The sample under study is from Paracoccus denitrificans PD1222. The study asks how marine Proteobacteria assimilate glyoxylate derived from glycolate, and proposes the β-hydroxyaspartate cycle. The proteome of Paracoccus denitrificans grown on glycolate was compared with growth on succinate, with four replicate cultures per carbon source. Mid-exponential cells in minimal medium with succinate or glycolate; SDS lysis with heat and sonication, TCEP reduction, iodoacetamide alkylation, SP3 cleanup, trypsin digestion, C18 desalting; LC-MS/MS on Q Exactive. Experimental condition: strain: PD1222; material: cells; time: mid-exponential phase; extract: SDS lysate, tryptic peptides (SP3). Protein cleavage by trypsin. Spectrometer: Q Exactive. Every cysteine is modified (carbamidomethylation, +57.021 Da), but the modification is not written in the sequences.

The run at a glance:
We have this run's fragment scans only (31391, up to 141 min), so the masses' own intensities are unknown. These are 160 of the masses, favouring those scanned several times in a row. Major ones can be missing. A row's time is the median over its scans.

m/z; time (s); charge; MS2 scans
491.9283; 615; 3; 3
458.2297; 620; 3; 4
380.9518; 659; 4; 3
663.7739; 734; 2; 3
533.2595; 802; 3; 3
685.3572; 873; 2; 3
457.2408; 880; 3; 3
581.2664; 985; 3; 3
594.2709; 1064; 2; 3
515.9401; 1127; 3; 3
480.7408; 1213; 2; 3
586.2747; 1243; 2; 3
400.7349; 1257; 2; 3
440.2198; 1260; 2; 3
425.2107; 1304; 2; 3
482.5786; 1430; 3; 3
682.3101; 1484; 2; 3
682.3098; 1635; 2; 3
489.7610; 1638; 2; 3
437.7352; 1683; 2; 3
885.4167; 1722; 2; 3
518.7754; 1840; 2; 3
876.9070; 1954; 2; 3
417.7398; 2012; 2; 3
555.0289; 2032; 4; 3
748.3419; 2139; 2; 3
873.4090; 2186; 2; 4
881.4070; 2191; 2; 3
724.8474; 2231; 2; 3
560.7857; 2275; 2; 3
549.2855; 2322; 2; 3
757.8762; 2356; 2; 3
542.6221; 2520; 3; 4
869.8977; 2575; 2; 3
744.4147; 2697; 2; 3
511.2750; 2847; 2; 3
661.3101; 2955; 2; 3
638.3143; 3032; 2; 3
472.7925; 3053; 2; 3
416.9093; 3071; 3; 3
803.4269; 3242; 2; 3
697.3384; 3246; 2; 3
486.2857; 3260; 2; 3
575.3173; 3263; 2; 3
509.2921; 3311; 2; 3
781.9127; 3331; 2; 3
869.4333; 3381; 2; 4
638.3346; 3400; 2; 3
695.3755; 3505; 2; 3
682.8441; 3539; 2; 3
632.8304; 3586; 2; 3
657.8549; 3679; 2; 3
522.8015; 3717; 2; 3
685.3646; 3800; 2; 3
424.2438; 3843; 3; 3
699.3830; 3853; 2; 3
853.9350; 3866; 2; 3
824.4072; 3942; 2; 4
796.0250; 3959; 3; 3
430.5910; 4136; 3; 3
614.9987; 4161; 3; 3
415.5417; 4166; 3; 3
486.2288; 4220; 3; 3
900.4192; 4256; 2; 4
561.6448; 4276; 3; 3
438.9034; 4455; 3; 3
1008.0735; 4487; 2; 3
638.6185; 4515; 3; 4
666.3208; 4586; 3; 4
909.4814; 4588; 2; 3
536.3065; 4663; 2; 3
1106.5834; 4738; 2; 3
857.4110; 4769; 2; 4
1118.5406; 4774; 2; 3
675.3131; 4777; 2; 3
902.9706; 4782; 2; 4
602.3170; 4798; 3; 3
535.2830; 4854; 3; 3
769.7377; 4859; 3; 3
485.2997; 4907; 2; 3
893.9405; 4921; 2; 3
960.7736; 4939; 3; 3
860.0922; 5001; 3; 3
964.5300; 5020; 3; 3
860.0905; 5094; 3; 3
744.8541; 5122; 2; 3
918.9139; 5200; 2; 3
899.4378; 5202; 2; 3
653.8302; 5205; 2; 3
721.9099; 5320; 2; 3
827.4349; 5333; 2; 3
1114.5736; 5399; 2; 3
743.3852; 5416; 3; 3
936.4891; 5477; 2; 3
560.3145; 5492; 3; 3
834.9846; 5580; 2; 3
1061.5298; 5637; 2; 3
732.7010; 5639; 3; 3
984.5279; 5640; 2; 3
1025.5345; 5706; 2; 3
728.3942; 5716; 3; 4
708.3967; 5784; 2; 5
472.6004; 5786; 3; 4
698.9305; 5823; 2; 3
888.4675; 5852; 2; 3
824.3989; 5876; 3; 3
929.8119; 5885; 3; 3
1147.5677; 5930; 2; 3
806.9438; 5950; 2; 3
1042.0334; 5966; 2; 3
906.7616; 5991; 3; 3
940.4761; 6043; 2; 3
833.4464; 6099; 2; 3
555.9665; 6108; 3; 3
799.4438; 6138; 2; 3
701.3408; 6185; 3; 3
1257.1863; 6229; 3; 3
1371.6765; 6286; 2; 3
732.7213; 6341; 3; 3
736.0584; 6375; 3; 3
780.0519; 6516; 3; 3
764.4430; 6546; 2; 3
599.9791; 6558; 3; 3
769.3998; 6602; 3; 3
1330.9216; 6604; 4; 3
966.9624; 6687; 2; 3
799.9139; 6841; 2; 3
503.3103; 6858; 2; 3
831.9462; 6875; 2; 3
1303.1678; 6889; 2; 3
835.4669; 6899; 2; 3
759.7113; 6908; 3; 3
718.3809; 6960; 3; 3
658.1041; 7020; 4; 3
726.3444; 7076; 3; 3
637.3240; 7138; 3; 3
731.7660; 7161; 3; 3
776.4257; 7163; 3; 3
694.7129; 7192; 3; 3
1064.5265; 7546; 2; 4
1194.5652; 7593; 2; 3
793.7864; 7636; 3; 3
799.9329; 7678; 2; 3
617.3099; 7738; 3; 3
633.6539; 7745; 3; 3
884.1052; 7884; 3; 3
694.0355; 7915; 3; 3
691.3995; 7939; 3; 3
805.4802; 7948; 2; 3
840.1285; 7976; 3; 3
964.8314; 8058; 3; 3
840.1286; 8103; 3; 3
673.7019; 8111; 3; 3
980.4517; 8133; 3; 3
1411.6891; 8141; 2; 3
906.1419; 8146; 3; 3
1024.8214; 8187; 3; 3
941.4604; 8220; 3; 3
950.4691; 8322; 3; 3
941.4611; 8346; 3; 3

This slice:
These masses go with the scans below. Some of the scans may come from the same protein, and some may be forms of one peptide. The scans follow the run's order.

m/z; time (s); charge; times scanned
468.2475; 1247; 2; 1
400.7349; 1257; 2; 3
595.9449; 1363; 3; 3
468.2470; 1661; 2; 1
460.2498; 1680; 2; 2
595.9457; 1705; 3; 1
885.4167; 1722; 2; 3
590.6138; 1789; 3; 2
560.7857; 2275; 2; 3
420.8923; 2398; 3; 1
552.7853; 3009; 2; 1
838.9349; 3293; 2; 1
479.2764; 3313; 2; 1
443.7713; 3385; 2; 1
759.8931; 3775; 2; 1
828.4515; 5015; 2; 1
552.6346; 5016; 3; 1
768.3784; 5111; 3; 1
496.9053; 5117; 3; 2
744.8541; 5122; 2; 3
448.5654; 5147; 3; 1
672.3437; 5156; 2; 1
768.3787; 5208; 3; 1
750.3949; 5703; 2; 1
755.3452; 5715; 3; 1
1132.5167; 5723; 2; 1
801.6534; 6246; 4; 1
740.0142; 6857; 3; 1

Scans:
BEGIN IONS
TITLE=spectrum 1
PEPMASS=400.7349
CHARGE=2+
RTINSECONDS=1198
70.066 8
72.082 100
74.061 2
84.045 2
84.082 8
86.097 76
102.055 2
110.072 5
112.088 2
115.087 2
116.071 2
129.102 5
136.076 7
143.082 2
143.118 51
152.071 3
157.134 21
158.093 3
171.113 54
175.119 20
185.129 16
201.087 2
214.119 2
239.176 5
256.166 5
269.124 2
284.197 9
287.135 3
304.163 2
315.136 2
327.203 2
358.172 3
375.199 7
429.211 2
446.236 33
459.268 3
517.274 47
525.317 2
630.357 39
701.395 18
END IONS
Matches: {"VALAAAER": "99%"}
Protein: Phasin (Pden_0959, A1B0M6)
Peak identities: 175.119 is y1 +R, 304.163 is y2 +E, 375.199 is y3 +A, 446.236 is y4 +A, 517.274 is y5 +A, 630.357 is y6 +L, 701.395 is y7 +A, 171.113 is b2 +VA, 284.197 is b3 +L, 158.093 is y1-NH3, 287.135 is y2-NH3, 358.172 is y3-NH3, 429.211 is y4-NH3, 143.118 is a2, 115.087 is int AA-CO, 143.082 is int AA, 157.134 is int AL-CO, 185.129 is int AL, 201.087 is int AE, 214.119 is int AAA, 256.166 is int ALA, 327.203 is int ALAA, 72.082 is imm V, 84.045 is imm E-H2O, 86.097 is imm L/I, 102.055 is imm E, 112.088 is imm R-NH3

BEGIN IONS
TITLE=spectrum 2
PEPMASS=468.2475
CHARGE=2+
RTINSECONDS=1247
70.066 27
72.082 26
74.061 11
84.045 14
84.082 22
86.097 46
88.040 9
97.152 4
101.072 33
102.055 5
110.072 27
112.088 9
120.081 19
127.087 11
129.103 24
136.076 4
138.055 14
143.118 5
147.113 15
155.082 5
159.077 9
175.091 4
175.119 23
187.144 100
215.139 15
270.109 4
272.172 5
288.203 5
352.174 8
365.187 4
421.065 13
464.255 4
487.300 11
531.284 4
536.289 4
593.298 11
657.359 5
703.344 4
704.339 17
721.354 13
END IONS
Matches: {"TLQEVM(+15.99)AK": "99%"}
Protein: Phasin (Pden_0959, A1B0M6)
Peak identities: 147.113 is y1 +K, 365.187 is y3 +M(+15.99)A, 464.255 is y4 +V, 593.298 is y5 +E, 721.354 is y6 +Q, 215.139 is b2 +TL, 129.103 is y1-H2O, 657.359 is y6-CH4SO, 703.344 is y6-H2O, 352.174 is y6-H2O^2, 74.061 is a1, 187.144 is a2, 72.082 is imm V, 84.045 is imm E-H2O, 84.082 is imm K-NH3, 86.097 is imm L/I, 101.072 is imm Q, 102.055 is imm E

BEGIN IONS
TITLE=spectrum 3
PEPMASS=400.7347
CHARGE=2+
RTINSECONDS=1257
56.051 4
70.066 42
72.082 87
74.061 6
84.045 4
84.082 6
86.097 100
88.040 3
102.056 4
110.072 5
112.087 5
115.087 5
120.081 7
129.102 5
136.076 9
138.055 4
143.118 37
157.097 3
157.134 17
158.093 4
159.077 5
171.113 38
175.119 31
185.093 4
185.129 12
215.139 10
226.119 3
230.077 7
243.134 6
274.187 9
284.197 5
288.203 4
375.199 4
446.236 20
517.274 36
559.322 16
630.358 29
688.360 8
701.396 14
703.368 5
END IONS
Same precursor as scan 1. Recurring here: scan 1's b2, b3, y1, y3, y4, y5, y6 and y7.
Matches: {"VALAAAER": "99%"}
Protein: Phasin (Pden_0959, A1B0M6)
Peak identities: 175.119 is y1 +R, 375.199 is y3 +AE, 446.236 is y4 +A, 517.274 is y5 +A, 630.358 is y6 +L, 701.396 is y7 +A, 171.113 is b2 +VA, 284.197 is b3 +L, 158.093 is y1-NH3, 143.118 is a2, 157.134 is int AL-CO, 185.129 is int AL, 72.082 is imm V, 84.045 is imm E-H2O, 86.097 is imm L/I, 102.056 is imm E, 112.087 is imm R-NH3

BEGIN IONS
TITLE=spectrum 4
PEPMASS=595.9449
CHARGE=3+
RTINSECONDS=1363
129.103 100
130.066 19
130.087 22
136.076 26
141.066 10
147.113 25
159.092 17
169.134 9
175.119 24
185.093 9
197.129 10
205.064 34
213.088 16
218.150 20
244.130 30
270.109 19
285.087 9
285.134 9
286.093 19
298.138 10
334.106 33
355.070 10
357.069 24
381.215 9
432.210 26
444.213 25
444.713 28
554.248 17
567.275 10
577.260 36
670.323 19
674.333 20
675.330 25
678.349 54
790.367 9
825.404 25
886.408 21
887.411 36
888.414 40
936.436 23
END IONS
Matches: {"M(+15.99)GELTSSKEEPAEYAK": "99%"}
Protein: Phasin (Pden_0959, A1B0M6)
Peak identities: 147.113 is y1 +K, 218.150 is y2 +A, 381.215 is y3 +Y, 678.349 is y6 +PAE, 936.436 is y8 +EE, 670.323 is y12^2, 205.064 is b2 +M(+15.99)G, 334.106 is b3 +E, 129.103 is y1-H2O, 130.087 is y1-NH3, 790.367 is y7-NH3, 567.275 is y10-H2O^2, 141.066 is b2-CH4SO, 270.109 is b3-CH4SO, 298.138 is int EPA, 432.210 is int SSKE, 136.076 is imm Y

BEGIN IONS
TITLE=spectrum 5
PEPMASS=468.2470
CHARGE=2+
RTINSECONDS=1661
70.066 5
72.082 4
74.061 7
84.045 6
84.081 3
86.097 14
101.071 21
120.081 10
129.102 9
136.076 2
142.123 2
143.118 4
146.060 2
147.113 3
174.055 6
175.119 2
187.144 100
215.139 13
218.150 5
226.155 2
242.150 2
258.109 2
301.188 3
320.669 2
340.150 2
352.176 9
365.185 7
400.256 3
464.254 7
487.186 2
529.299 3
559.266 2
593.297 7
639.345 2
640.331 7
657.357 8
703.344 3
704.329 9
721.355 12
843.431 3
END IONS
The same precursor as scan 2, but 7 min later. Recurring here: scan 2's b2, y1, y3, y4, y5 and y6.
Matches: {"TLQEVM(+15.99)AK": "99%"}
Protein: Phasin (Pden_0959, A1B0M6)
Peak identities: 147.113 is y1 +K, 218.150 is y2 +A, 365.185 is y3 +M(+15.99), 464.254 is y4 +V, 593.297 is y5 +E, 721.355 is y6 +Q, 215.139 is b2 +TL, 129.102 is y1-H2O, 301.188 is y3-CH4SO, 400.256 is y4-CH4SO, 529.299 is y5-CH4SO, 657.357 is y6-CH4SO, 703.344 is y6-H2O, 704.329 is y6-NH3, 352.176 is y6-H2O^2, 74.061 is a1, 187.144 is a2, 242.150 is int LQ, 258.109 is int QE, 72.082 is imm V, 84.045 is imm E-H2O, 84.081 is imm K-NH3, 86.097 is imm L/I, 101.071 is imm Q

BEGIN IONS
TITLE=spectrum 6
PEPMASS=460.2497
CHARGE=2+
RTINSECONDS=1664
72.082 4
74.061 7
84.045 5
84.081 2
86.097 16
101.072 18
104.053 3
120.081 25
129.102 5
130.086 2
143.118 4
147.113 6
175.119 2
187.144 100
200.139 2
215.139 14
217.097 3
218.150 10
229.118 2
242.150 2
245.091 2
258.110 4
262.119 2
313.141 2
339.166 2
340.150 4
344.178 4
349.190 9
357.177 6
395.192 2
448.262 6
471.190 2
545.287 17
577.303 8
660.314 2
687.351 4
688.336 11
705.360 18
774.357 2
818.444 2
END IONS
Against scan 5, the neutral mass is about 15.99 Da lighter. The peaks in common include scan 5's b2, y1 and y2. Shifted by that mass: that scan's y3 to 349.190, y4 to 448.262, y5 to 577.303, y6 to 705.360.
Matches: {"TLQEVMAK": "99%"}
Protein: Phasin (Pden_0959, A1B0M6)
Peak identities: 147.113 is y1 +K, 218.150 is y2 +A, 349.190 is y3 +M, 448.262 is y4 +V, 577.303 is y5 +E, 705.360 is y6 +Q, 818.444 is y7 +L, 215.139 is b2 +TL, 129.102 is y1-H2O, 130.086 is y1-NH3, 200.139 is y2-H2O, 687.351 is y6-H2O, 688.336 is y6-NH3, 344.178 is y6-H2O^2, 74.061 is a1, 187.144 is a2, 229.118 is int EV, 242.150 is int LQ, 258.110 is int QE, 339.166 is int QEV-H2O, 357.177 is int QEV, 72.082 is imm V, 84.045 is imm E-H2O, 84.081 is imm K-NH3, 86.097 is imm L/I, 101.072 is imm Q, 104.053 is imm M

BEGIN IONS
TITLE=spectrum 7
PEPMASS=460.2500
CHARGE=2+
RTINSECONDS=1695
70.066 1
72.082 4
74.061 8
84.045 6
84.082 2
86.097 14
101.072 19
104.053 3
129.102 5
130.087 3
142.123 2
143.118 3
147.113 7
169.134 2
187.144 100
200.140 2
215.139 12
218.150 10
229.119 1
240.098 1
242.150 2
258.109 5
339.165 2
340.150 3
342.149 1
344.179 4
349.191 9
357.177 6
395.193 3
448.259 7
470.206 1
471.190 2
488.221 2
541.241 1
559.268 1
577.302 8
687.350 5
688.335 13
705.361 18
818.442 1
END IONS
Same precursor as scan 6. Shared peaks include that scan's b2, y1, y2, y3, y4, y5, y6 and y7.
Matches: {"TLQEVMAK": "99%"}
Protein: Phasin (Pden_0959, A1B0M6)
Peak identities: 147.113 is y1 +K, 218.150 is y2 +A, 349.191 is y3 +M, 448.259 is y4 +V, 577.302 is y5 +E, 705.361 is y6 +Q, 818.442 is y7 +L, 215.139 is b2 +TL, 129.102 is y1-H2O, 130.087 is y1-NH3, 200.140 is y2-H2O, 687.350 is y6-H2O, 688.335 is y6-NH3, 344.179 is y6-H2O^2, 74.061 is a1, 187.144 is a2, 229.119 is int EV, 240.098 is int QE-H2O, 242.150 is int LQ, 258.109 is int QE, 339.165 is int QEV-H2O, 357.177 is int QEV, 488.221 is int QEVM, 72.082 is imm V, 84.045 is imm E-H2O, 84.082 is imm K-NH3, 86.097 is imm L/I, 101.072 is imm Q, 104.053 is imm M

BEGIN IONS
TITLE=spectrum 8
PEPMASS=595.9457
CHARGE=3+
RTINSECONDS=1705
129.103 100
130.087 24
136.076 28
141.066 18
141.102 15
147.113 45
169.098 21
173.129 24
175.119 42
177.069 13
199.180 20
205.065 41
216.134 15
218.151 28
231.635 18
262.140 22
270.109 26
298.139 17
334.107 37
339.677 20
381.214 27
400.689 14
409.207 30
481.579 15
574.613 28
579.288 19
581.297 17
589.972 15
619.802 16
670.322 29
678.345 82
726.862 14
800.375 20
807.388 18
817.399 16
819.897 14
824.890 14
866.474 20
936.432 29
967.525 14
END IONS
The same precursor as scan 4, but 6 min later. Shared peaks include scan 4's b2, b3, y1, y2, y3, y6, y8 and y12^2.
Matches: {"M(+15.99)GELTSSKEEPAEYAK": "99%"}
Protein: Phasin (Pden_0959, A1B0M6)
Peak identities: 147.113 is y1 +K, 218.151 is y2 +A, 381.214 is y3 +Y, 581.297 is y5 +AE, 678.345 is y6 +P, 339.677 is y6^2, 807.388 is y7 +E, 936.432 is y8 +E, 619.802 is y11^2 +SSK, 670.322 is y12^2 +T, 726.862 is y13^2 +L, 819.897 is y15^2 +GE, 205.065 is b2 +M(+15.99)G, 334.107 is b3 +E, 129.103 is y1-H2O, 130.087 is y1-NH3, 141.066 is b2-CH4SO, 270.109 is b3-CH4SO, 177.069 is a2, 574.613 is precursor-CH4SO^3, 141.102 is int PA-CO, 169.098 is int PA, 216.134 is int SK, 298.139 is int EPA, 136.076 is imm Y

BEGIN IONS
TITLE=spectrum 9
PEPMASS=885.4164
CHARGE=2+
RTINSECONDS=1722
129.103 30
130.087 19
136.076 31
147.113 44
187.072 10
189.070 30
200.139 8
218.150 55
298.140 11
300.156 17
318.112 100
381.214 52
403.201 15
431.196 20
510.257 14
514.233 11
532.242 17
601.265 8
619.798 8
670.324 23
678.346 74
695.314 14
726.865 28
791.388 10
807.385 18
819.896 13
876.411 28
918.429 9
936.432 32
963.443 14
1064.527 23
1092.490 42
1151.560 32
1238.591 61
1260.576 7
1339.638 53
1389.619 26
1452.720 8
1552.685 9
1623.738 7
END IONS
Against scan 4, the neutral mass is about 15.99 Da lighter. Shared peaks include scan 4's y1, y2, y3, y6, y8 and y12^2. Moved by the same mass: that scan's b2 to 189.070, b3 to 318.112.
Matches: {"MGELTSSKEEPAEYAK": "99%"}
Protein: Phasin (Pden_0959, A1B0M6)
Peak identities: 147.113 is y1 +K, 218.150 is y2 +A, 381.214 is y3 +Y, 510.257 is y4 +E, 678.346 is y6 +PA, 807.385 is y7 +E, 936.432 is y8 +E, 1064.527 is y9 +K, 1151.560 is y10 +S, 1238.591 is y11 +S, 619.798 is y11^2, 1339.638 is y12 +T, 670.324 is y12^2, 1452.720 is y13 +L, 726.865 is y13^2, 791.388 is y14^2 +E, 819.896 is y15^2 +G, 189.070 is b2 +MG, 318.112 is b3 +E, 431.196 is b4 +L, 532.242 is b5 +T, 963.443 is b9, 1092.490 is b10 +E, 1260.576 is b12 +PA, 1389.619 is b13 +E, 695.314 is b13^2, 1552.685 is b14 +Y, 129.103 is y1-H2O, 130.087 is y1-NH3, 200.139 is y2-H2O, 918.429 is y8-H2O, 514.233 is b5-H2O, 601.265 is b6-H2O, 403.201 is a4, 876.411 is precursor-H2O^2, 187.072 is int GE, 298.140 is int EPA, 300.156 is int GEL, 136.076 is imm Y

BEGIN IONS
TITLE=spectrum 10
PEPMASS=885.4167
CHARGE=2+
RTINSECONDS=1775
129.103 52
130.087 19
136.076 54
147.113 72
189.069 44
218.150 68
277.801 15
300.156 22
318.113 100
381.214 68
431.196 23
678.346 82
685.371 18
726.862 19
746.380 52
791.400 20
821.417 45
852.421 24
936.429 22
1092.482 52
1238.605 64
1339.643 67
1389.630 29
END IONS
The same precursor as scan 9. Shared peaks include that scan's y2, y3, y6, y8, y11, y12, y13^2 and y14^2.
Matches: {"MGELTSSKEEPAEYAK": "99%"}
Protein: Phasin (Pden_0959, A1B0M6)
Peak identities: 147.113 is y1 +K, 218.150 is y2 +A, 381.214 is y3 +Y, 678.346 is y6 +PAE, 936.429 is y8 +EE, 1238.605 is y11 +SSK, 1339.643 is y12 +T, 726.862 is y13^2 +L, 791.400 is y14^2 +E, 189.069 is b2 +MG, 318.113 is b3 +E, 431.196 is b4 +L, 1092.482 is b10, 1389.630 is b13 +PAE, 129.103 is y1-H2O, 130.087 is y1-NH3, 300.156 is int GEL, 136.076 is imm Y

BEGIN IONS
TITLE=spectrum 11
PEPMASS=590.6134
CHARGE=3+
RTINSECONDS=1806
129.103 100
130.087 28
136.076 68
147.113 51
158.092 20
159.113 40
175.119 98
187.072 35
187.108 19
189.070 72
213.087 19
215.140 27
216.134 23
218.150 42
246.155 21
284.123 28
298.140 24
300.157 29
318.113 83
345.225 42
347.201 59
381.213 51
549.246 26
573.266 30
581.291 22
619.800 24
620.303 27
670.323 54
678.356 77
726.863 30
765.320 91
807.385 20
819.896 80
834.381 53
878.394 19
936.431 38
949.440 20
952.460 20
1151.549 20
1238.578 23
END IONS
Same neutral mass as scan 9, at another charge. Shared peaks include that scan's y7, y8, y10, y11, y11^2, y12^2, y13^2 and y15^2.
Matches: {"MGELTSSKEEPAEYAK": "99%"}
Protein: Phasin (Pden_0959, A1B0M6)
Peak identities: 147.113 is y1 +K, 218.150 is y2 +A, 381.213 is y3 +Y, 581.291 is y5 +AE, 807.385 is y7 +EP, 936.431 is y8 +E, 1151.549 is y10 +SK, 1238.578 is y11 +S, 619.800 is y11^2, 670.323 is y12^2 +T, 726.863 is y13^2 +L, 819.896 is y15^2 +GE, 189.070 is b2 +MG, 318.113 is b3 +E, 129.103 is y1-H2O, 130.087 is y1-NH3, 187.072 is int GE, 215.140 is int LT, 216.134 is int SK, 298.140 is int EPA, 300.157 is int GEL, 136.076 is imm Y, 620.303 is y11^2 M+1

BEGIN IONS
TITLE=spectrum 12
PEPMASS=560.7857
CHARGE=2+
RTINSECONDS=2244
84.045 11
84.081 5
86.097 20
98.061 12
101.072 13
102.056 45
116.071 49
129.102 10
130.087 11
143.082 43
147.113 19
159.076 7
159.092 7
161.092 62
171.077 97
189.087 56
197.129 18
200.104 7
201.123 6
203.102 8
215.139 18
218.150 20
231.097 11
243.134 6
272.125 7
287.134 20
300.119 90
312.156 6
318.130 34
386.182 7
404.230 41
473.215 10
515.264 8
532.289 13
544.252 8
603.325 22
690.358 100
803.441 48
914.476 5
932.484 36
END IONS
Matches: {"STEISAQWAK": "99%"}
Protein: Phasin (Pden_0959, A1B0M6)
Peak identities: 147.113 is y1 +K, 218.150 is y2 +A, 404.230 is y3 +W, 532.289 is y4 +Q, 603.325 is y5 +A, 690.358 is y6 +S, 803.441 is y7 +I, 932.484 is y8 +E, 189.087 is b2 +ST, 318.130 is b3 +E, 129.102 is y1-H2O, 130.087 is y1-NH3, 201.123 is y2-NH3, 515.264 is y4-NH3, 914.476 is y8-H2O, 171.077 is b2-H2O, 300.119 is b3-H2O, 161.092 is a2, 159.076 is int SA, 200.104 is int AQ, 203.102 is int TE-CO, 215.139 is int EI-CO, 231.097 is int TE, 243.134 is int EI, 287.134 is int SAQ, 386.182 is int AQW, 473.215 is int SAQW, 84.045 is imm E-H2O, 84.081 is imm K-NH3, 86.097 is imm L/I, 101.072 is imm Q, 102.056 is imm E, 159.092 is imm W

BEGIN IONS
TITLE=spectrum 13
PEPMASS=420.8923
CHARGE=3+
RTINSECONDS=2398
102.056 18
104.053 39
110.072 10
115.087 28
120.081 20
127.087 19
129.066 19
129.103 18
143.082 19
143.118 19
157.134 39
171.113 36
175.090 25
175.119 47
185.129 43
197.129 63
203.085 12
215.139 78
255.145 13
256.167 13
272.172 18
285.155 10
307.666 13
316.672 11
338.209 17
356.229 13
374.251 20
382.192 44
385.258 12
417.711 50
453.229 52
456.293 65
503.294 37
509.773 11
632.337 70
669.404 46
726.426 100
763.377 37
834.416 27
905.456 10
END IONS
Matches: {"EILAAMEEAKR": "99%"}
Protein: Citrate (Pro-3S)-lyase (Pden_0799, A1B067)
Peak identities: 175.119 is y1 +R, 374.251 is y3 +AK, 503.294 is y4 +E, 632.337 is y5 +E, 316.672 is y5^2, 763.377 is y6 +M, 382.192 is y6^2, 834.416 is y7 +A, 417.711 is y7^2, 905.456 is y8 +A, 453.229 is y8^2, 509.773 is y9^2 +L, 307.666 is y5-H2O^2, 338.209 is b3-H2O, 102.056 is a1, 215.139 is a2, 115.087 is int AA-CO, 143.082 is int AA, 157.134 is int LA-CO, 175.090 is int AM-CO, 185.129 is int LA, 203.085 is int AM, 256.167 is int LAA, 104.053 is imm M
Probable co-eluting peptide: LGGGVALPR, charge 2, m/z 420.26; its peaks: 171.113 is b2, 272.172 is y2, 285.155 is b4, 385.258 is y3, 456.293 is y4, 669.404 is y7, 726.426 is y8

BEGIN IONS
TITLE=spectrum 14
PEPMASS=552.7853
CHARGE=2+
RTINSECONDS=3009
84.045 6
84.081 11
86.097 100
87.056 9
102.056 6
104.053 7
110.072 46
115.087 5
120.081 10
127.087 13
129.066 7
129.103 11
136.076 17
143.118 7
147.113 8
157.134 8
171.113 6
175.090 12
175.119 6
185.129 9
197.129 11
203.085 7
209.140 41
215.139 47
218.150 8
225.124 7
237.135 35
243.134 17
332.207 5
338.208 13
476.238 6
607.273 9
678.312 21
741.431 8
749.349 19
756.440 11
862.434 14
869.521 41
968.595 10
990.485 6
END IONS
Relative to scan 13, this peptide measures about 156.10 Da lighter. Shifted by that mass: that scan's y3 to 218.150 (y2 here), y5 to 476.238 (y4 here), y6 to 607.273 (y5 here), y7 to 678.312 (y6 here), y8 to 749.349 (y7 here).
Matches: {"EILAAMEEAK": "99%"}
Protein: Citrate (Pro-3S)-lyase (Pden_0799, A1B067)
Peak identities: 147.113 is y1 +K, 218.150 is y2 +A, 476.238 is y4 +EE, 607.273 is y5 +M, 678.312 is y6 +A, 749.349 is y7 +A, 862.434 is y8 +L, 243.134 is b2 +EI, 129.103 is y1-H2O, 225.124 is b2-H2O, 338.208 is b3-H2O, 102.056 is a1, 215.139 is a2, 157.134 is int LA-CO, 175.090 is int AM-CO, 185.129 is int LA, 203.085 is int AM, 84.045 is imm E-H2O, 84.081 is imm K-NH3, 86.097 is imm L/I, 104.053 is imm M

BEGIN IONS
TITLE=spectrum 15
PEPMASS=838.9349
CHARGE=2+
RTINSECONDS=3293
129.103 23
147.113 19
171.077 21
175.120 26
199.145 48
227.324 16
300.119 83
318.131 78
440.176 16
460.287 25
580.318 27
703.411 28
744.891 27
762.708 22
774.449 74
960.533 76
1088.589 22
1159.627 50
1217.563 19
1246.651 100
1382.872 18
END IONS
Compared with scan 12, the neutral mass is about 556.30 Da heavier. Recurring here: scan 12's b3. Shifted by that mass: scan 12's y1 to 703.411 (y6 here), y2 to 774.449 (y7 here), y3 to 960.533 (y8 here), y4 to 1088.589 (y9 here), y5 to 1159.627 (y10 here).
Matches: {"STEISAQWAKDTIAR": "99%"}
Protein: Phasin (Pden_0959, A1B0M6)
Peak identities: 175.120 is y1 +R, 460.287 is y4 +TIA, 703.411 is y6 +KD, 774.449 is y7 +A, 960.533 is y8 +W, 1088.589 is y9 +Q, 1159.627 is y10 +A, 580.318 is y10^2, 1246.651 is y11 +S, 744.891 is y13^2 +EI, 318.131 is b3 +STE, 1217.563 is b11, 171.077 is b2-H2O, 300.119 is b3-H2O

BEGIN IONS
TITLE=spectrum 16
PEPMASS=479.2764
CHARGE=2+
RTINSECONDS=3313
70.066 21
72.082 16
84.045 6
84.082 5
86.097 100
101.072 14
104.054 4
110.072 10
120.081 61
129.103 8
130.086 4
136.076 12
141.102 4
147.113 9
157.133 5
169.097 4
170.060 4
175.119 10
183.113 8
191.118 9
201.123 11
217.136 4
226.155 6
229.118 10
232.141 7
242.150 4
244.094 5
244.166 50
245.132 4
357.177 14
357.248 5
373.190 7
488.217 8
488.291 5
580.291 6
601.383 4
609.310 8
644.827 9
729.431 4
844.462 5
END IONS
Matches: {"LDQIMIPK": "99%"}
Protein: Citrate (Pro-3S)-lyase (Pden_0799, A1B067)
Peak identities: 147.113 is y1 +K, 244.166 is y2 +P, 357.248 is y3 +I, 488.291 is y4 +M, 729.431 is y6 +QI, 844.462 is y7 +D, 229.118 is b2 +LD, 357.177 is b3 +Q, 129.103 is y1-H2O, 130.086 is y1-NH3, 226.155 is y2-H2O, 201.123 is a2, 217.136 is int IM-CO, 242.150 is int QI, 244.094 is int DQ, 245.132 is int IM, 373.190 is int QIM, 488.217 is int DQIM, 70.066 is imm P, 84.045 is imm Q-NH3, 84.082 is imm K-NH3, 86.097 is imm L/I, 101.072 is imm Q, 104.054 is imm M

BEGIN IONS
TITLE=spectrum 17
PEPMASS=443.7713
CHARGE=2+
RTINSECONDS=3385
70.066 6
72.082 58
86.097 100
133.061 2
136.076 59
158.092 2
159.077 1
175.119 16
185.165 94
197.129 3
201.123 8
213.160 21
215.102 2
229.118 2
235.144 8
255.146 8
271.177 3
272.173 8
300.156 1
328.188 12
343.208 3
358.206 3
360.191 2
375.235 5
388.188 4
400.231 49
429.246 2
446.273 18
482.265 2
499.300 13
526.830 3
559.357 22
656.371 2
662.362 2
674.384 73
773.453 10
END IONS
Matches: {"LVDIASIR": "99%"}
Protein: Citrate (Pro-3S)-lyase (Pden_0799, A1B067)
Peak identities: 175.119 is y1 +R, 375.235 is y3 +SI, 446.273 is y4 +A, 559.357 is y5 +I, 674.384 is y6 +D, 773.453 is y7 +V, 213.160 is b2 +LV, 328.188 is b3 +D, 158.092 is y1-NH3, 271.177 is y2-NH3, 358.206 is y3-NH3, 429.246 is y4-NH3, 656.371 is y6-H2O, 185.165 is a2, 159.077 is int AS, 201.123 is int SI, 215.102 is int VD, 229.118 is int DI, 300.156 is int DIA, 72.082 is imm V, 86.097 is imm L/I

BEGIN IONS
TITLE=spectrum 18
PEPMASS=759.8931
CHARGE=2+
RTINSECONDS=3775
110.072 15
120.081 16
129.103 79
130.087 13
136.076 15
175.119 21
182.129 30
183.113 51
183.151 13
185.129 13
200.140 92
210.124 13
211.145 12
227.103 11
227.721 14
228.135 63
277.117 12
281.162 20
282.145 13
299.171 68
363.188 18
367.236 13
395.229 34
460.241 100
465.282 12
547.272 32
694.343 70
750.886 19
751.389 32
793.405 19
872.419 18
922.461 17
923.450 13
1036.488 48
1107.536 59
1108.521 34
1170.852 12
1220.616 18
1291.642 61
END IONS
Matches: {"QVALANEVFSPSEK": "99%"}
Protein: Citrate (Pro-3S)-lyase (Pden_0799, A1B067)
Peak identities: 363.188 is y3 +SEK, 460.241 is y4 +P, 547.272 is y5 +S, 694.343 is y6 +F, 793.405 is y7 +V, 922.461 is y8 +E, 1036.488 is y9 +N, 1107.536 is y10 +A, 1220.616 is y11 +L, 1291.642 is y12 +A, 228.135 is b2 +QV, 299.171 is b3 +A, 129.103 is y1-H2O, 130.087 is y1-NH3, 210.124 is b2-H2O, 281.162 is b3-H2O, 282.145 is b3-NH3, 395.229 is b4-NH3, 465.282 is b5-H2O, 200.140 is a2, 750.886 is precursor-H2O^2, 751.389 is precursor-NH3^2, 185.129 is int AL, 120.081 is imm F

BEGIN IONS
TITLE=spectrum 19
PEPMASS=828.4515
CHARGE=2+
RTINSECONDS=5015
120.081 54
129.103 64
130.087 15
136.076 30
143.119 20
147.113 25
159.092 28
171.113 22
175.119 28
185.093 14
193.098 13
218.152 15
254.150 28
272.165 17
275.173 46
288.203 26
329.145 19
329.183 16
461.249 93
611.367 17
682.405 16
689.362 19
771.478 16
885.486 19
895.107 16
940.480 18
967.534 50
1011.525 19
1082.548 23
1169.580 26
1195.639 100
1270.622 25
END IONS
Matches: {"RNVIQAIGDIDWGAK": "90%"}
Protein: Citrate (Pro-3S)-lyase (Pden_0799, A1B067)
Peak identities: 147.113 is y1 +K, 218.152 is y2 +A, 275.173 is y3 +G, 461.249 is y4 +W, 689.362 is y6 +ID, 611.367 is b5, 682.405 is b6 +A, 967.534 is b9 +IGD, 1195.639 is b11 +ID, 129.103 is y1-H2O, 130.087 is y1-NH3, 143.119 is int IG-CO, 171.113 is int IG, 159.092 is imm W

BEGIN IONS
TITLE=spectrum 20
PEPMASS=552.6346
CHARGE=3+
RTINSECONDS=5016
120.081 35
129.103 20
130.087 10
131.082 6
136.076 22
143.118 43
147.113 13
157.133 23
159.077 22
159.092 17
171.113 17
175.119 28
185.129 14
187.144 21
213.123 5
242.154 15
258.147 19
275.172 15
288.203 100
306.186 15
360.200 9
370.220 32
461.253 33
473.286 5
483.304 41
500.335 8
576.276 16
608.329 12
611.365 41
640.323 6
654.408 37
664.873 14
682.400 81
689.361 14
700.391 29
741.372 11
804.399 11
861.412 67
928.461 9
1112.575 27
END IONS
Same neutral mass as scan 19, at another charge and at about the same time. Recurring here: that scan's b5, b6, y1, y3, y4 and y6.
Matches: {"RNVIQAIGDIDWGAK": "99%"}
Protein: Citrate (Pro-3S)-lyase (Pden_0799, A1B067)
Peak identities: 147.113 is y1 +K, 275.172 is y3 +GA, 461.253 is y4 +W, 576.276 is y5 +D, 689.361 is y6 +I, 804.399 is y7 +D, 861.412 is y8 +G, 370.220 is b3 +RNV, 483.304 is b4 +I, 242.154 is b4^2, 611.365 is b5 +Q, 306.186 is b5^2, 682.400 is b6 +A, 129.103 is y1-H2O, 130.087 is y1-NH3, 258.147 is y3-NH3, 654.408 is a6, 143.118 is int IG-CO, 157.133 is int AI-CO, 171.113 is int IG, 185.129 is int AI, 159.092 is imm W

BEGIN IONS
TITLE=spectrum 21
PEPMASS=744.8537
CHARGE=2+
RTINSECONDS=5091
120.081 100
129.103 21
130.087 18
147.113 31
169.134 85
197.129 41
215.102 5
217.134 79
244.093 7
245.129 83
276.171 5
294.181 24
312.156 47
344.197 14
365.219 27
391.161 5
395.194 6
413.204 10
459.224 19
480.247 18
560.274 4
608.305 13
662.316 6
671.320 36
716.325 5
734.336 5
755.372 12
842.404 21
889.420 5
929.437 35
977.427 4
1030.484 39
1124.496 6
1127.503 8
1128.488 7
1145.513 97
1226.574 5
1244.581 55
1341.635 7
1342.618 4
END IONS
Matches: {"FPVDTSSFQDAFK": "99%"}
Protein: Phasin (Pden_0959, A1B0M6)
Peak identities: 147.113 is y1 +K, 294.181 is y2 +F, 365.219 is y3 +A, 480.247 is y4 +D, 608.305 is y5 +Q, 755.372 is y6 +F, 842.404 is y7 +S, 929.437 is y8 +S, 1030.484 is y9 +T, 1145.513 is y10 +D, 1244.581 is y11 +V, 1341.635 is y12 +P, 671.320 is y12^2, 245.129 is b2 +FP, 344.197 is b3 +V, 459.224 is b4 +D, 560.274 is b5 +T, 734.336 is b7 +SS, 1124.496 is b10 +FQD, 129.103 is y1-H2O, 130.087 is y1-NH3, 276.171 is y2-H2O, 1127.503 is y10-H2O, 1128.488 is y10-NH3, 1226.574 is y11-H2O, 662.316 is y12-H2O^2, 716.325 is b7-H2O, 217.134 is a2, 169.134 is int PV-CO, 197.129 is int PV, 215.102 is int VD, 244.093 is int QD, 312.156 is int PVD, 391.161 is int FQD, 413.204 is int PVDT, 120.081 is imm F

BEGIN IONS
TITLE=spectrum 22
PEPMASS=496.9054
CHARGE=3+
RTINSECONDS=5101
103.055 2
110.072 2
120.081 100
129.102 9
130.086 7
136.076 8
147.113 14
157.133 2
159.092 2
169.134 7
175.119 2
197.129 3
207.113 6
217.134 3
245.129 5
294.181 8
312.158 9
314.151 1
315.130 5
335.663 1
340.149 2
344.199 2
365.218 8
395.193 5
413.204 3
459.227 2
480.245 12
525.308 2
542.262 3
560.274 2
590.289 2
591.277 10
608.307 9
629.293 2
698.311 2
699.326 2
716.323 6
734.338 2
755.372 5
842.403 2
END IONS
Same neutral mass as scan 21, in a different charge state and at about the same time. Shared peaks include that scan's b7, y1, y2, y3, y4, y5, y6 and y7.
Matches: {"FPVDTSSFQDAFK": "99%"}
Protein: Phasin (Pden_0959, A1B0M6)
Peak identities: 147.113 is y1 +K, 294.181 is y2 +F, 365.218 is y3 +A, 480.245 is y4 +D, 608.307 is y5 +Q, 755.372 is y6 +F, 842.403 is y7 +S, 245.129 is b2 +FP, 344.199 is b3 +V, 459.227 is b4 +D, 560.274 is b5 +T, 734.338 is b7 +SS, 129.102 is y1-H2O, 130.086 is y1-NH3, 590.289 is y5-H2O, 591.277 is y5-NH3, 542.262 is b5-H2O, 629.293 is b6-H2O, 716.323 is b7-H2O, 217.134 is a2, 169.134 is int PV-CO, 197.129 is int PV, 312.158 is int PVD, 315.130 is int QDA, 413.204 is int PVDT, 120.081 is imm F

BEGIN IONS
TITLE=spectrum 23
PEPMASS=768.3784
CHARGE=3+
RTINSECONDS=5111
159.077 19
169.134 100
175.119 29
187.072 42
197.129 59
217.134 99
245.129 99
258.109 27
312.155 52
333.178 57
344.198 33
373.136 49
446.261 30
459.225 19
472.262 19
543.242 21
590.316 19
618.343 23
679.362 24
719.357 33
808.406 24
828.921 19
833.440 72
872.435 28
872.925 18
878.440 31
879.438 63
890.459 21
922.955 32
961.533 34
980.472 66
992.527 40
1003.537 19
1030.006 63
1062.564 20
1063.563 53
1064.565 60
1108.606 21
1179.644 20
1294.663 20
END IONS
Relative to scan 22, the neutral mass is about 814.42 Da heavier. Recurring here: scan 22's b2, b3 and b4. Moved by the same mass: that scan's y1 to 961.533 (y9 here), y2 to 1108.606 (y10 here), y3 to 1179.644 (y11 here), y4 to 1294.663 (y12 here).
Matches: {"FPVDTSSFQDAFKSQTALGEK": "99%"}
Protein: Phasin (Pden_0959, A1B0M6)
Peak identities: 333.178 is y3 +GEK, 446.261 is y4 +L, 618.343 is y6 +TA, 833.440 is y8 +SQ, 961.533 is y9 +K, 1108.606 is y10 +F, 1179.644 is y11 +A, 590.316 is y11^2, 1294.663 is y12 +D, 828.921 is y15^2 +SFQ, 872.435 is y16^2 +S, 922.955 is y17^2 +T, 980.472 is y18^2 +D, 1030.006 is y19^2 +V, 719.357 is y20^3 +P, 245.129 is b2 +FP, 344.198 is b3 +V, 459.225 is b4 +D, 472.262 is y9-H2O^2, 217.134 is a2, 169.134 is int PV-CO, 197.129 is int PV, 312.155 is int PVD
Probable co-eluting peptide: DAADVAIAEGFAVER, charge 2, m/z 767.38; its peaks: 175.119 is y1, 187.072 is b2, 258.109 is b3, 373.136 is b4, 543.242 is b6, 878.440 is y8, 1062.564 is y10

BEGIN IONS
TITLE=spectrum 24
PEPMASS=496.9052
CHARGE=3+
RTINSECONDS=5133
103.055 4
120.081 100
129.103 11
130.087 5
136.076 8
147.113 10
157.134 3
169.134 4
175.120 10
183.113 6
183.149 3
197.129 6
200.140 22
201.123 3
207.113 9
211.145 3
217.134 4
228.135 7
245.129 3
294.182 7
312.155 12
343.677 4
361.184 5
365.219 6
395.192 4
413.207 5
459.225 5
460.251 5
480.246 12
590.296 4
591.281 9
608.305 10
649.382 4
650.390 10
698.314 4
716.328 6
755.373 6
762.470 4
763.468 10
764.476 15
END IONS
The same precursor as scan 22. The peaks in common include scan 22's b2, b4, y1, y2, y3, y4, y5 and y6.
Matches: {"FPVDTSSFQDAFK": "99%"}
Protein: Phasin (Pden_0959, A1B0M6)
Peak identities: 147.113 is y1 +K, 294.182 is y2 +F, 365.219 is y3 +A, 183.113 is y3^2, 480.246 is y4 +D, 608.305 is y5 +Q, 755.373 is y6 +F, 245.129 is b2 +FP, 459.225 is b4 +VD, 129.103 is y1-H2O, 130.087 is y1-NH3, 590.296 is y5-H2O, 591.281 is y5-NH3, 716.328 is b7-H2O, 217.134 is a2, 169.134 is int PV-CO, 197.129 is int PV, 312.155 is int PVD, 413.207 is int PVDT, 120.081 is imm F

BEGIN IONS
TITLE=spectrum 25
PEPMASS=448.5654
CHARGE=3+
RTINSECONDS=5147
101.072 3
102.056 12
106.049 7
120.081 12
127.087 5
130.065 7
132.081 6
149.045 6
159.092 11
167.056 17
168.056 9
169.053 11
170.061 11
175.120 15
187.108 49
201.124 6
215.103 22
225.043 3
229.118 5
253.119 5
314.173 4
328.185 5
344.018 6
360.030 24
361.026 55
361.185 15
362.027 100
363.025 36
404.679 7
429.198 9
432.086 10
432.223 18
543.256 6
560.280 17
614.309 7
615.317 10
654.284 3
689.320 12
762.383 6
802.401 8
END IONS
Matches: {"DVVDLLEQAGER": "99%"}
Protein: Citrate (Pro-3S)-lyase (Pden_0799, A1B067)
Peak identities: 175.120 is y1 +R, 361.185 is y3 +GE, 432.223 is y4 +A, 560.280 is y5 +Q, 689.320 is y6 +E, 802.401 is y7 +L, 215.103 is b2 +DV, 314.173 is b3 +V, 429.198 is b4 +D, 543.256 is y5-NH3, 187.108 is a2, 328.185 is int VDL, 101.072 is imm Q, 102.056 is imm E

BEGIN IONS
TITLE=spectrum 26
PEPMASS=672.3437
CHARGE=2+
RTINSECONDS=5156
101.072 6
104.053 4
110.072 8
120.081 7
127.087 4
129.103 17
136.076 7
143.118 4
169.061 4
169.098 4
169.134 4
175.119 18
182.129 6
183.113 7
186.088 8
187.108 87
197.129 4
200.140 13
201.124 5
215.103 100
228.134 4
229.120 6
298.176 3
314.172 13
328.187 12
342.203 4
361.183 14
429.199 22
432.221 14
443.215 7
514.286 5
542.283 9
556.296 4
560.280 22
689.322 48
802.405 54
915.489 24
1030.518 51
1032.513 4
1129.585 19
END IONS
The same neutral mass as scan 25, at another charge and at about the same time. The peaks in common include scan 25's b3, b4, y1, y3, y4, y5, y6 and y7.
Matches: {"DVVDLLEQAGER": "99%"}
Protein: Citrate (Pro-3S)-lyase (Pden_0799, A1B067)
Peak identities: 175.119 is y1 +R, 361.183 is y3 +GE, 432.221 is y4 +A, 560.280 is y5 +Q, 689.322 is y6 +E, 802.405 is y7 +L, 915.489 is y8 +L, 1030.518 is y9 +D, 1129.585 is y10 +V, 215.103 is b2 +DV, 314.172 is b3 +V, 429.199 is b4 +D, 542.283 is b5 +L, 556.296 is y10-H2O^2, 187.108 is a2, 514.286 is a5, 201.124 is int DL-CO, 229.120 is int DL, 328.187 is int VDL, 342.203 is int DLL, 101.072 is imm Q

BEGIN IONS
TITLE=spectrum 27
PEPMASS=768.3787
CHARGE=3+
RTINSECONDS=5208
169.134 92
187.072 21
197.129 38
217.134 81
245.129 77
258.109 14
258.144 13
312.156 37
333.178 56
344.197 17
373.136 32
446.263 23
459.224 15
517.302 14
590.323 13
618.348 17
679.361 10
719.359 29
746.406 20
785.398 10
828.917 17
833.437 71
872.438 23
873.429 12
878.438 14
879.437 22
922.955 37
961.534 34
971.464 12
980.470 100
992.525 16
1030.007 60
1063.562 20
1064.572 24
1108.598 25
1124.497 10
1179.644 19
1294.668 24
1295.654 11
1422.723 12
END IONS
The same precursor as scan 23, but 2 min later. The peaks in common include scan 23's y11^2, y12, y15^2, y16^2, y17^2, y18^2, y19^2 and y20^3.
Matches: {"FPVDTSSFQDAFKSQTALGEK": "99%"}
Protein: Phasin (Pden_0959, A1B0M6)
Peak identities: 333.178 is y3 +GEK, 446.263 is y4 +L, 517.302 is y5 +A, 618.348 is y6 +T, 746.406 is y7 +Q, 833.437 is y8 +S, 961.534 is y9 +K, 1108.598 is y10 +F, 1179.644 is y11 +A, 590.323 is y11^2, 1294.668 is y12 +D, 1422.723 is y13 +Q, 785.398 is y14^2 +F, 828.917 is y15^2 +S, 872.438 is y16^2 +S, 922.955 is y17^2 +T, 980.470 is y18^2 +D, 1030.007 is y19^2 +V, 719.359 is y20^3 +P, 245.129 is b2 +FP, 344.197 is b3 +V, 459.224 is b4 +D, 1124.497 is b10, 258.144 is y2-H2O, 971.464 is y18-H2O^2, 217.134 is a2, 169.134 is int PV-CO, 187.072 is int DA, 197.129 is int PV, 312.156 is int PVD

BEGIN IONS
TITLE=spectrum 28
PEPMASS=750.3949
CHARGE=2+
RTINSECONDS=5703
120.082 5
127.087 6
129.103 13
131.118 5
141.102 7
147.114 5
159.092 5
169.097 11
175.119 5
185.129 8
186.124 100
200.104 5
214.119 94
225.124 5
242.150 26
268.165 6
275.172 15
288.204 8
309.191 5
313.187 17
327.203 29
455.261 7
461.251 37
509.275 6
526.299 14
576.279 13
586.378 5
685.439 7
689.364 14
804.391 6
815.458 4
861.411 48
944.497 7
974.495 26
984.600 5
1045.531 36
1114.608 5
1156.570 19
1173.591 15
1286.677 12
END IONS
Against scan 20, this peptide measures about 156.11 Da lighter. The peaks in common include scan 20's y1, y3, y4, y5, y6, y7 and y8. Moved by the same mass: scan 20's b3 to 214.119 (b2 here), b4 to 327.203 (b3 here), b5 to 455.261 (b4 here), b6 to 526.299 (b5 here).
Matches: {"NVIQAIGDIDWGAK": "99%"}
Protein: Citrate (Pro-3S)-lyase (Pden_0799, A1B067)
Peak identities: 147.114 is y1 +K, 275.172 is y3 +GA, 461.251 is y4 +W, 576.279 is y5 +D, 689.364 is y6 +I, 804.391 is y7 +D, 861.411 is y8 +G, 974.495 is y9 +I, 1045.531 is y10 +A, 1173.591 is y11 +Q, 1286.677 is y12 +I, 214.119 is b2 +NV, 327.203 is b3 +I, 455.261 is b4 +Q, 526.299 is b5 +A, 129.103 is y1-H2O, 1156.570 is y11-NH3, 309.191 is b3-H2O, 509.275 is b5-NH3, 186.124 is a2, 185.129 is int AI, 200.104 is int QA, 242.150 is int IQ, 313.187 is int IQA, 159.092 is imm W

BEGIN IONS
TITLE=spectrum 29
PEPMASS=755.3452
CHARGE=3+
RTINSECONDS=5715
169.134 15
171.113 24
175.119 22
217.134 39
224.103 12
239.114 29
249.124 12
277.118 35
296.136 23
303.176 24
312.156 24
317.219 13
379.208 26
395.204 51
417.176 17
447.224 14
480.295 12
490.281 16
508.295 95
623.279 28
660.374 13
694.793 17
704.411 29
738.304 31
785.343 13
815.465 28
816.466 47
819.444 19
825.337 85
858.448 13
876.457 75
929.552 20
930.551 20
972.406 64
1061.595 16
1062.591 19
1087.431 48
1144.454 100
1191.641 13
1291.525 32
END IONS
Matches: {"THGVLPVDGPFGDFSDDEGFR": "99%"}
Protein: Citrate (Pro-3S)-lyase (Pden_0799, A1B067)
Peak identities: 175.119 is y1 +R, 379.208 is y3 +GF, 623.279 is y5 +DE, 738.304 is y6 +D, 825.337 is y7 +S, 972.406 is y8 +F, 1087.431 is y9 +D, 1144.454 is y10 +G, 1291.525 is y11 +F, 694.793 is y12^2 +P, 239.114 is b2 +TH, 296.136 is b3 +G, 395.204 is b4 +V, 303.176 is b6^2 +LP, 704.411 is b7 +V, 819.444 is b8 +D, 876.457 is b9 +G, 490.281 is b5-H2O, 858.448 is b9-H2O, 312.156 is int PVD, 417.176 is int DGPF

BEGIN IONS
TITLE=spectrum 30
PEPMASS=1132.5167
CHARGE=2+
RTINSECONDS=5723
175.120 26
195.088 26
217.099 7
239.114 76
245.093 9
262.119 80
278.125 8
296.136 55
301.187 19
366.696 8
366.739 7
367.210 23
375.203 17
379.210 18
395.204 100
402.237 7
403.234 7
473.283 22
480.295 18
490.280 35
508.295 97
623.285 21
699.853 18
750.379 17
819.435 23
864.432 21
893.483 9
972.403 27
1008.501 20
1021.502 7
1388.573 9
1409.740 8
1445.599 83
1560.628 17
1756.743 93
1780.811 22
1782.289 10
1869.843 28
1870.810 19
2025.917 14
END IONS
The same neutral mass as scan 29, in a different charge state and at about the same time. Shared peaks include scan 29's b2, b3, b4, b8, y1, y3, y5 and y8.
Matches: {"THGVLPVDGPFGDFSDDEGFR": "99%"}
Protein: Citrate (Pro-3S)-lyase (Pden_0799, A1B067)
Peak identities: 175.120 is y1 +R, 379.210 is y3 +GF, 623.285 is y5 +DE, 972.403 is y8 +FSD, 1388.573 is y12, 1445.599 is y13 +G, 1560.628 is y14 +D, 1756.743 is y16 +PV, 1869.843 is y17 +L, 2025.917 is y19 +GV, 239.114 is b2 +TH, 296.136 is b3 +G, 395.204 is b4 +V, 508.295 is b5 +L, 819.435 is b8 +PVD, 278.125 is b3-H2O, 490.280 is b5-H2O, 367.210 is a4, 480.295 is a5, 195.088 is int HG

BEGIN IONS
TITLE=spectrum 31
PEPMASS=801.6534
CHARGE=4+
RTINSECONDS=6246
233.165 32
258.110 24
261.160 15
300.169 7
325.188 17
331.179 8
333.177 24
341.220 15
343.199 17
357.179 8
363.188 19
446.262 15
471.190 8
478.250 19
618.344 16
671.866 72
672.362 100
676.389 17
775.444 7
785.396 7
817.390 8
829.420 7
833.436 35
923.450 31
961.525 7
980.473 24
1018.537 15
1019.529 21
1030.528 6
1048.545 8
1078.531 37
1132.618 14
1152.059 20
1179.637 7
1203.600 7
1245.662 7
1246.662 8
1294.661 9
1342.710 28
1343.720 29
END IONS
Compared with scan 27, this peptide measures about 900.47 Da heavier. Shared peaks include that scan's y4, y6, y8, y9, y11, y12, y14^2 and y18^2.
Matches: {"TLQEVMAKFPVDTSSFQDAFKSQTALGEK": "90%"}
Protein: Phasin (Pden_0959, A1B0M6)
Peak identities: 333.177 is y3 +GEK, 446.262 is y4 +L, 618.344 is y6 +TA, 833.436 is y8 +SQ, 961.525 is y9 +K, 1179.637 is y11 +AF, 1294.661 is y12 +D, 785.396 is y14^2 +FQ, 980.473 is y18^2, 1078.531 is y20^2 +PV, 1152.059 is y21^2 +F, 343.199 is b3 +TLQ, 1048.545 is b9, 325.188 is b3-H2O, 1030.528 is b9-H2O, 331.179 is int MAK, 357.179 is int QEV, 478.250 is int MAKF

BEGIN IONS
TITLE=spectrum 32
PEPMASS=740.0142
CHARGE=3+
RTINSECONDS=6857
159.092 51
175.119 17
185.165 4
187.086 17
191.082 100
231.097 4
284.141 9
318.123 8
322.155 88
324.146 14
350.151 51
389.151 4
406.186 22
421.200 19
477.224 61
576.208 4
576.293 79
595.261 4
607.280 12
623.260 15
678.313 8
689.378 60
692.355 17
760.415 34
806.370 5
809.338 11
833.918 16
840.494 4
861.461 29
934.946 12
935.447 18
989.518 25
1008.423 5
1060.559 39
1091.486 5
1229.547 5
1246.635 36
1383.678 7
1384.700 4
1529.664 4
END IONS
Matches: {"YWSDPWHWAQTAIVAACR": "99%"}
Protein: Citrate (Pro-3S)-lyase (Pden_0799, A1B067)
Peak identities: 175.119 is y1 +R, 406.186 is y3 +AC, 477.224 is y4 +A, 576.293 is y5 +V, 689.378 is y6 +I, 760.415 is y7 +A, 861.461 is y8 +T, 989.518 is y9 +Q, 1060.559 is y10 +A, 1246.635 is y11 +W, 692.355 is y12^2 +H, 833.918 is y14^2 +PW, 934.946 is y16^2 +SD, 350.151 is b2 +YW, 1529.664 is b12, 318.123 is y2-NH3, 322.155 is a2, 284.141 is int PW, 324.146 is int WH, 421.200 is int PWH, 607.280 is int PWHW, 678.313 is int PWHWA, 806.370 is int PWHWAQ, 159.092 is imm W, 935.447 is y16^2 M+1

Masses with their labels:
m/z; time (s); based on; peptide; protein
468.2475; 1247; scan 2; TLQEVM(+15.99)AK; Phasin (A1B0M6)
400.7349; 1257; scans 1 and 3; VALAAAER; Phasin (A1B0M6)
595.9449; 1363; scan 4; M(+15.99)GELTSSKEEPAEYAK; Phasin (A1B0M6)
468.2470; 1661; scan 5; TLQEVM(+15.99)AK; Phasin (A1B0M6)
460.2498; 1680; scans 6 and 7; TLQEVMAK; Phasin (A1B0M6)
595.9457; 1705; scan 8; M(+15.99)GELTSSKEEPAEYAK; Phasin (A1B0M6)
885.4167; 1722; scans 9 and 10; MGELTSSKEEPAEYAK; Phasin (A1B0M6)
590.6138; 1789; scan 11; MGELTSSKEEPAEYAK; Phasin (A1B0M6)
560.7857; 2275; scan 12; STEISAQWAK; Phasin (A1B0M6)
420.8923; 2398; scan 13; EILAAMEEAKR; Citrate (Pro-3S)-lyase (A1B067)
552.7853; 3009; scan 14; EILAAMEEAK; Citrate (Pro-3S)-lyase (A1B067)
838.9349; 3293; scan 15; STEISAQWAKDTIAR; Phasin (A1B0M6)
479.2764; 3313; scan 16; LDQIMIPK; Citrate (Pro-3S)-lyase (A1B067)
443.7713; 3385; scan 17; LVDIASIR; Citrate (Pro-3S)-lyase (A1B067)
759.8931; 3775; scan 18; QVALANEVFSPSEK; Citrate (Pro-3S)-lyase (A1B067)
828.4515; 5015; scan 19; RNVIQAIGDIDWGAK; Citrate (Pro-3S)-lyase (A1B067)
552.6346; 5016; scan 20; RNVIQAIGDIDWGAK; Citrate (Pro-3S)-lyase (A1B067)
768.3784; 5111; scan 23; FPVDTSSFQDAFKSQTALGEK; Phasin (A1B0M6)
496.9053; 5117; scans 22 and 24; FPVDTSSFQDAFK; Phasin (A1B0M6)
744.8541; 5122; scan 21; FPVDTSSFQDAFK; Phasin (A1B0M6)
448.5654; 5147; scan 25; DVVDLLEQAGER; Citrate (Pro-3S)-lyase (A1B067)
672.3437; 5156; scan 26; DVVDLLEQAGER; Citrate (Pro-3S)-lyase (A1B067)
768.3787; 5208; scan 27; FPVDTSSFQDAFKSQTALGEK; Phasin (A1B0M6)
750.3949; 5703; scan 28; NVIQAIGDIDWGAK; Citrate (Pro-3S)-lyase (A1B067)
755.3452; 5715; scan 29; THGVLPVDGPFGDFSDDEGFR; Citrate (Pro-3S)-lyase (A1B067)
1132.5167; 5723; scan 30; THGVLPVDGPFGDFSDDEGFR; Citrate (Pro-3S)-lyase (A1B067)
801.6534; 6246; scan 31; TLQEVMAKFPVDTSSFQDAFKSQTALGEK; Phasin (A1B0M6)
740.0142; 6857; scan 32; YWSDPWHWAQTAIVAACR; Citrate (Pro-3S)-lyase (A1B067)

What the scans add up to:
- Scans 1, 2, 3, 4, 5, 6, 7, 8, 9, 10, 11, 12, 15, 21, 22, 23, 24, 27 and 31: 8 peptides of Phasin (Pden_0959, A1B0M6). These scans cover residues 10-38 and 42-80 of its 157 residues.
- Scans 13, 14, 16, 17, 18, 19, 20, 25, 26, 28, 29, 30 and 32: 10 peptides of Citrate (Pro-3S)-lyase (Pden_0799, A1B067). These scans cover residues 80-94, 111-130, 219-257, 278-291, 298-308 and 320-327 of its 341 residues.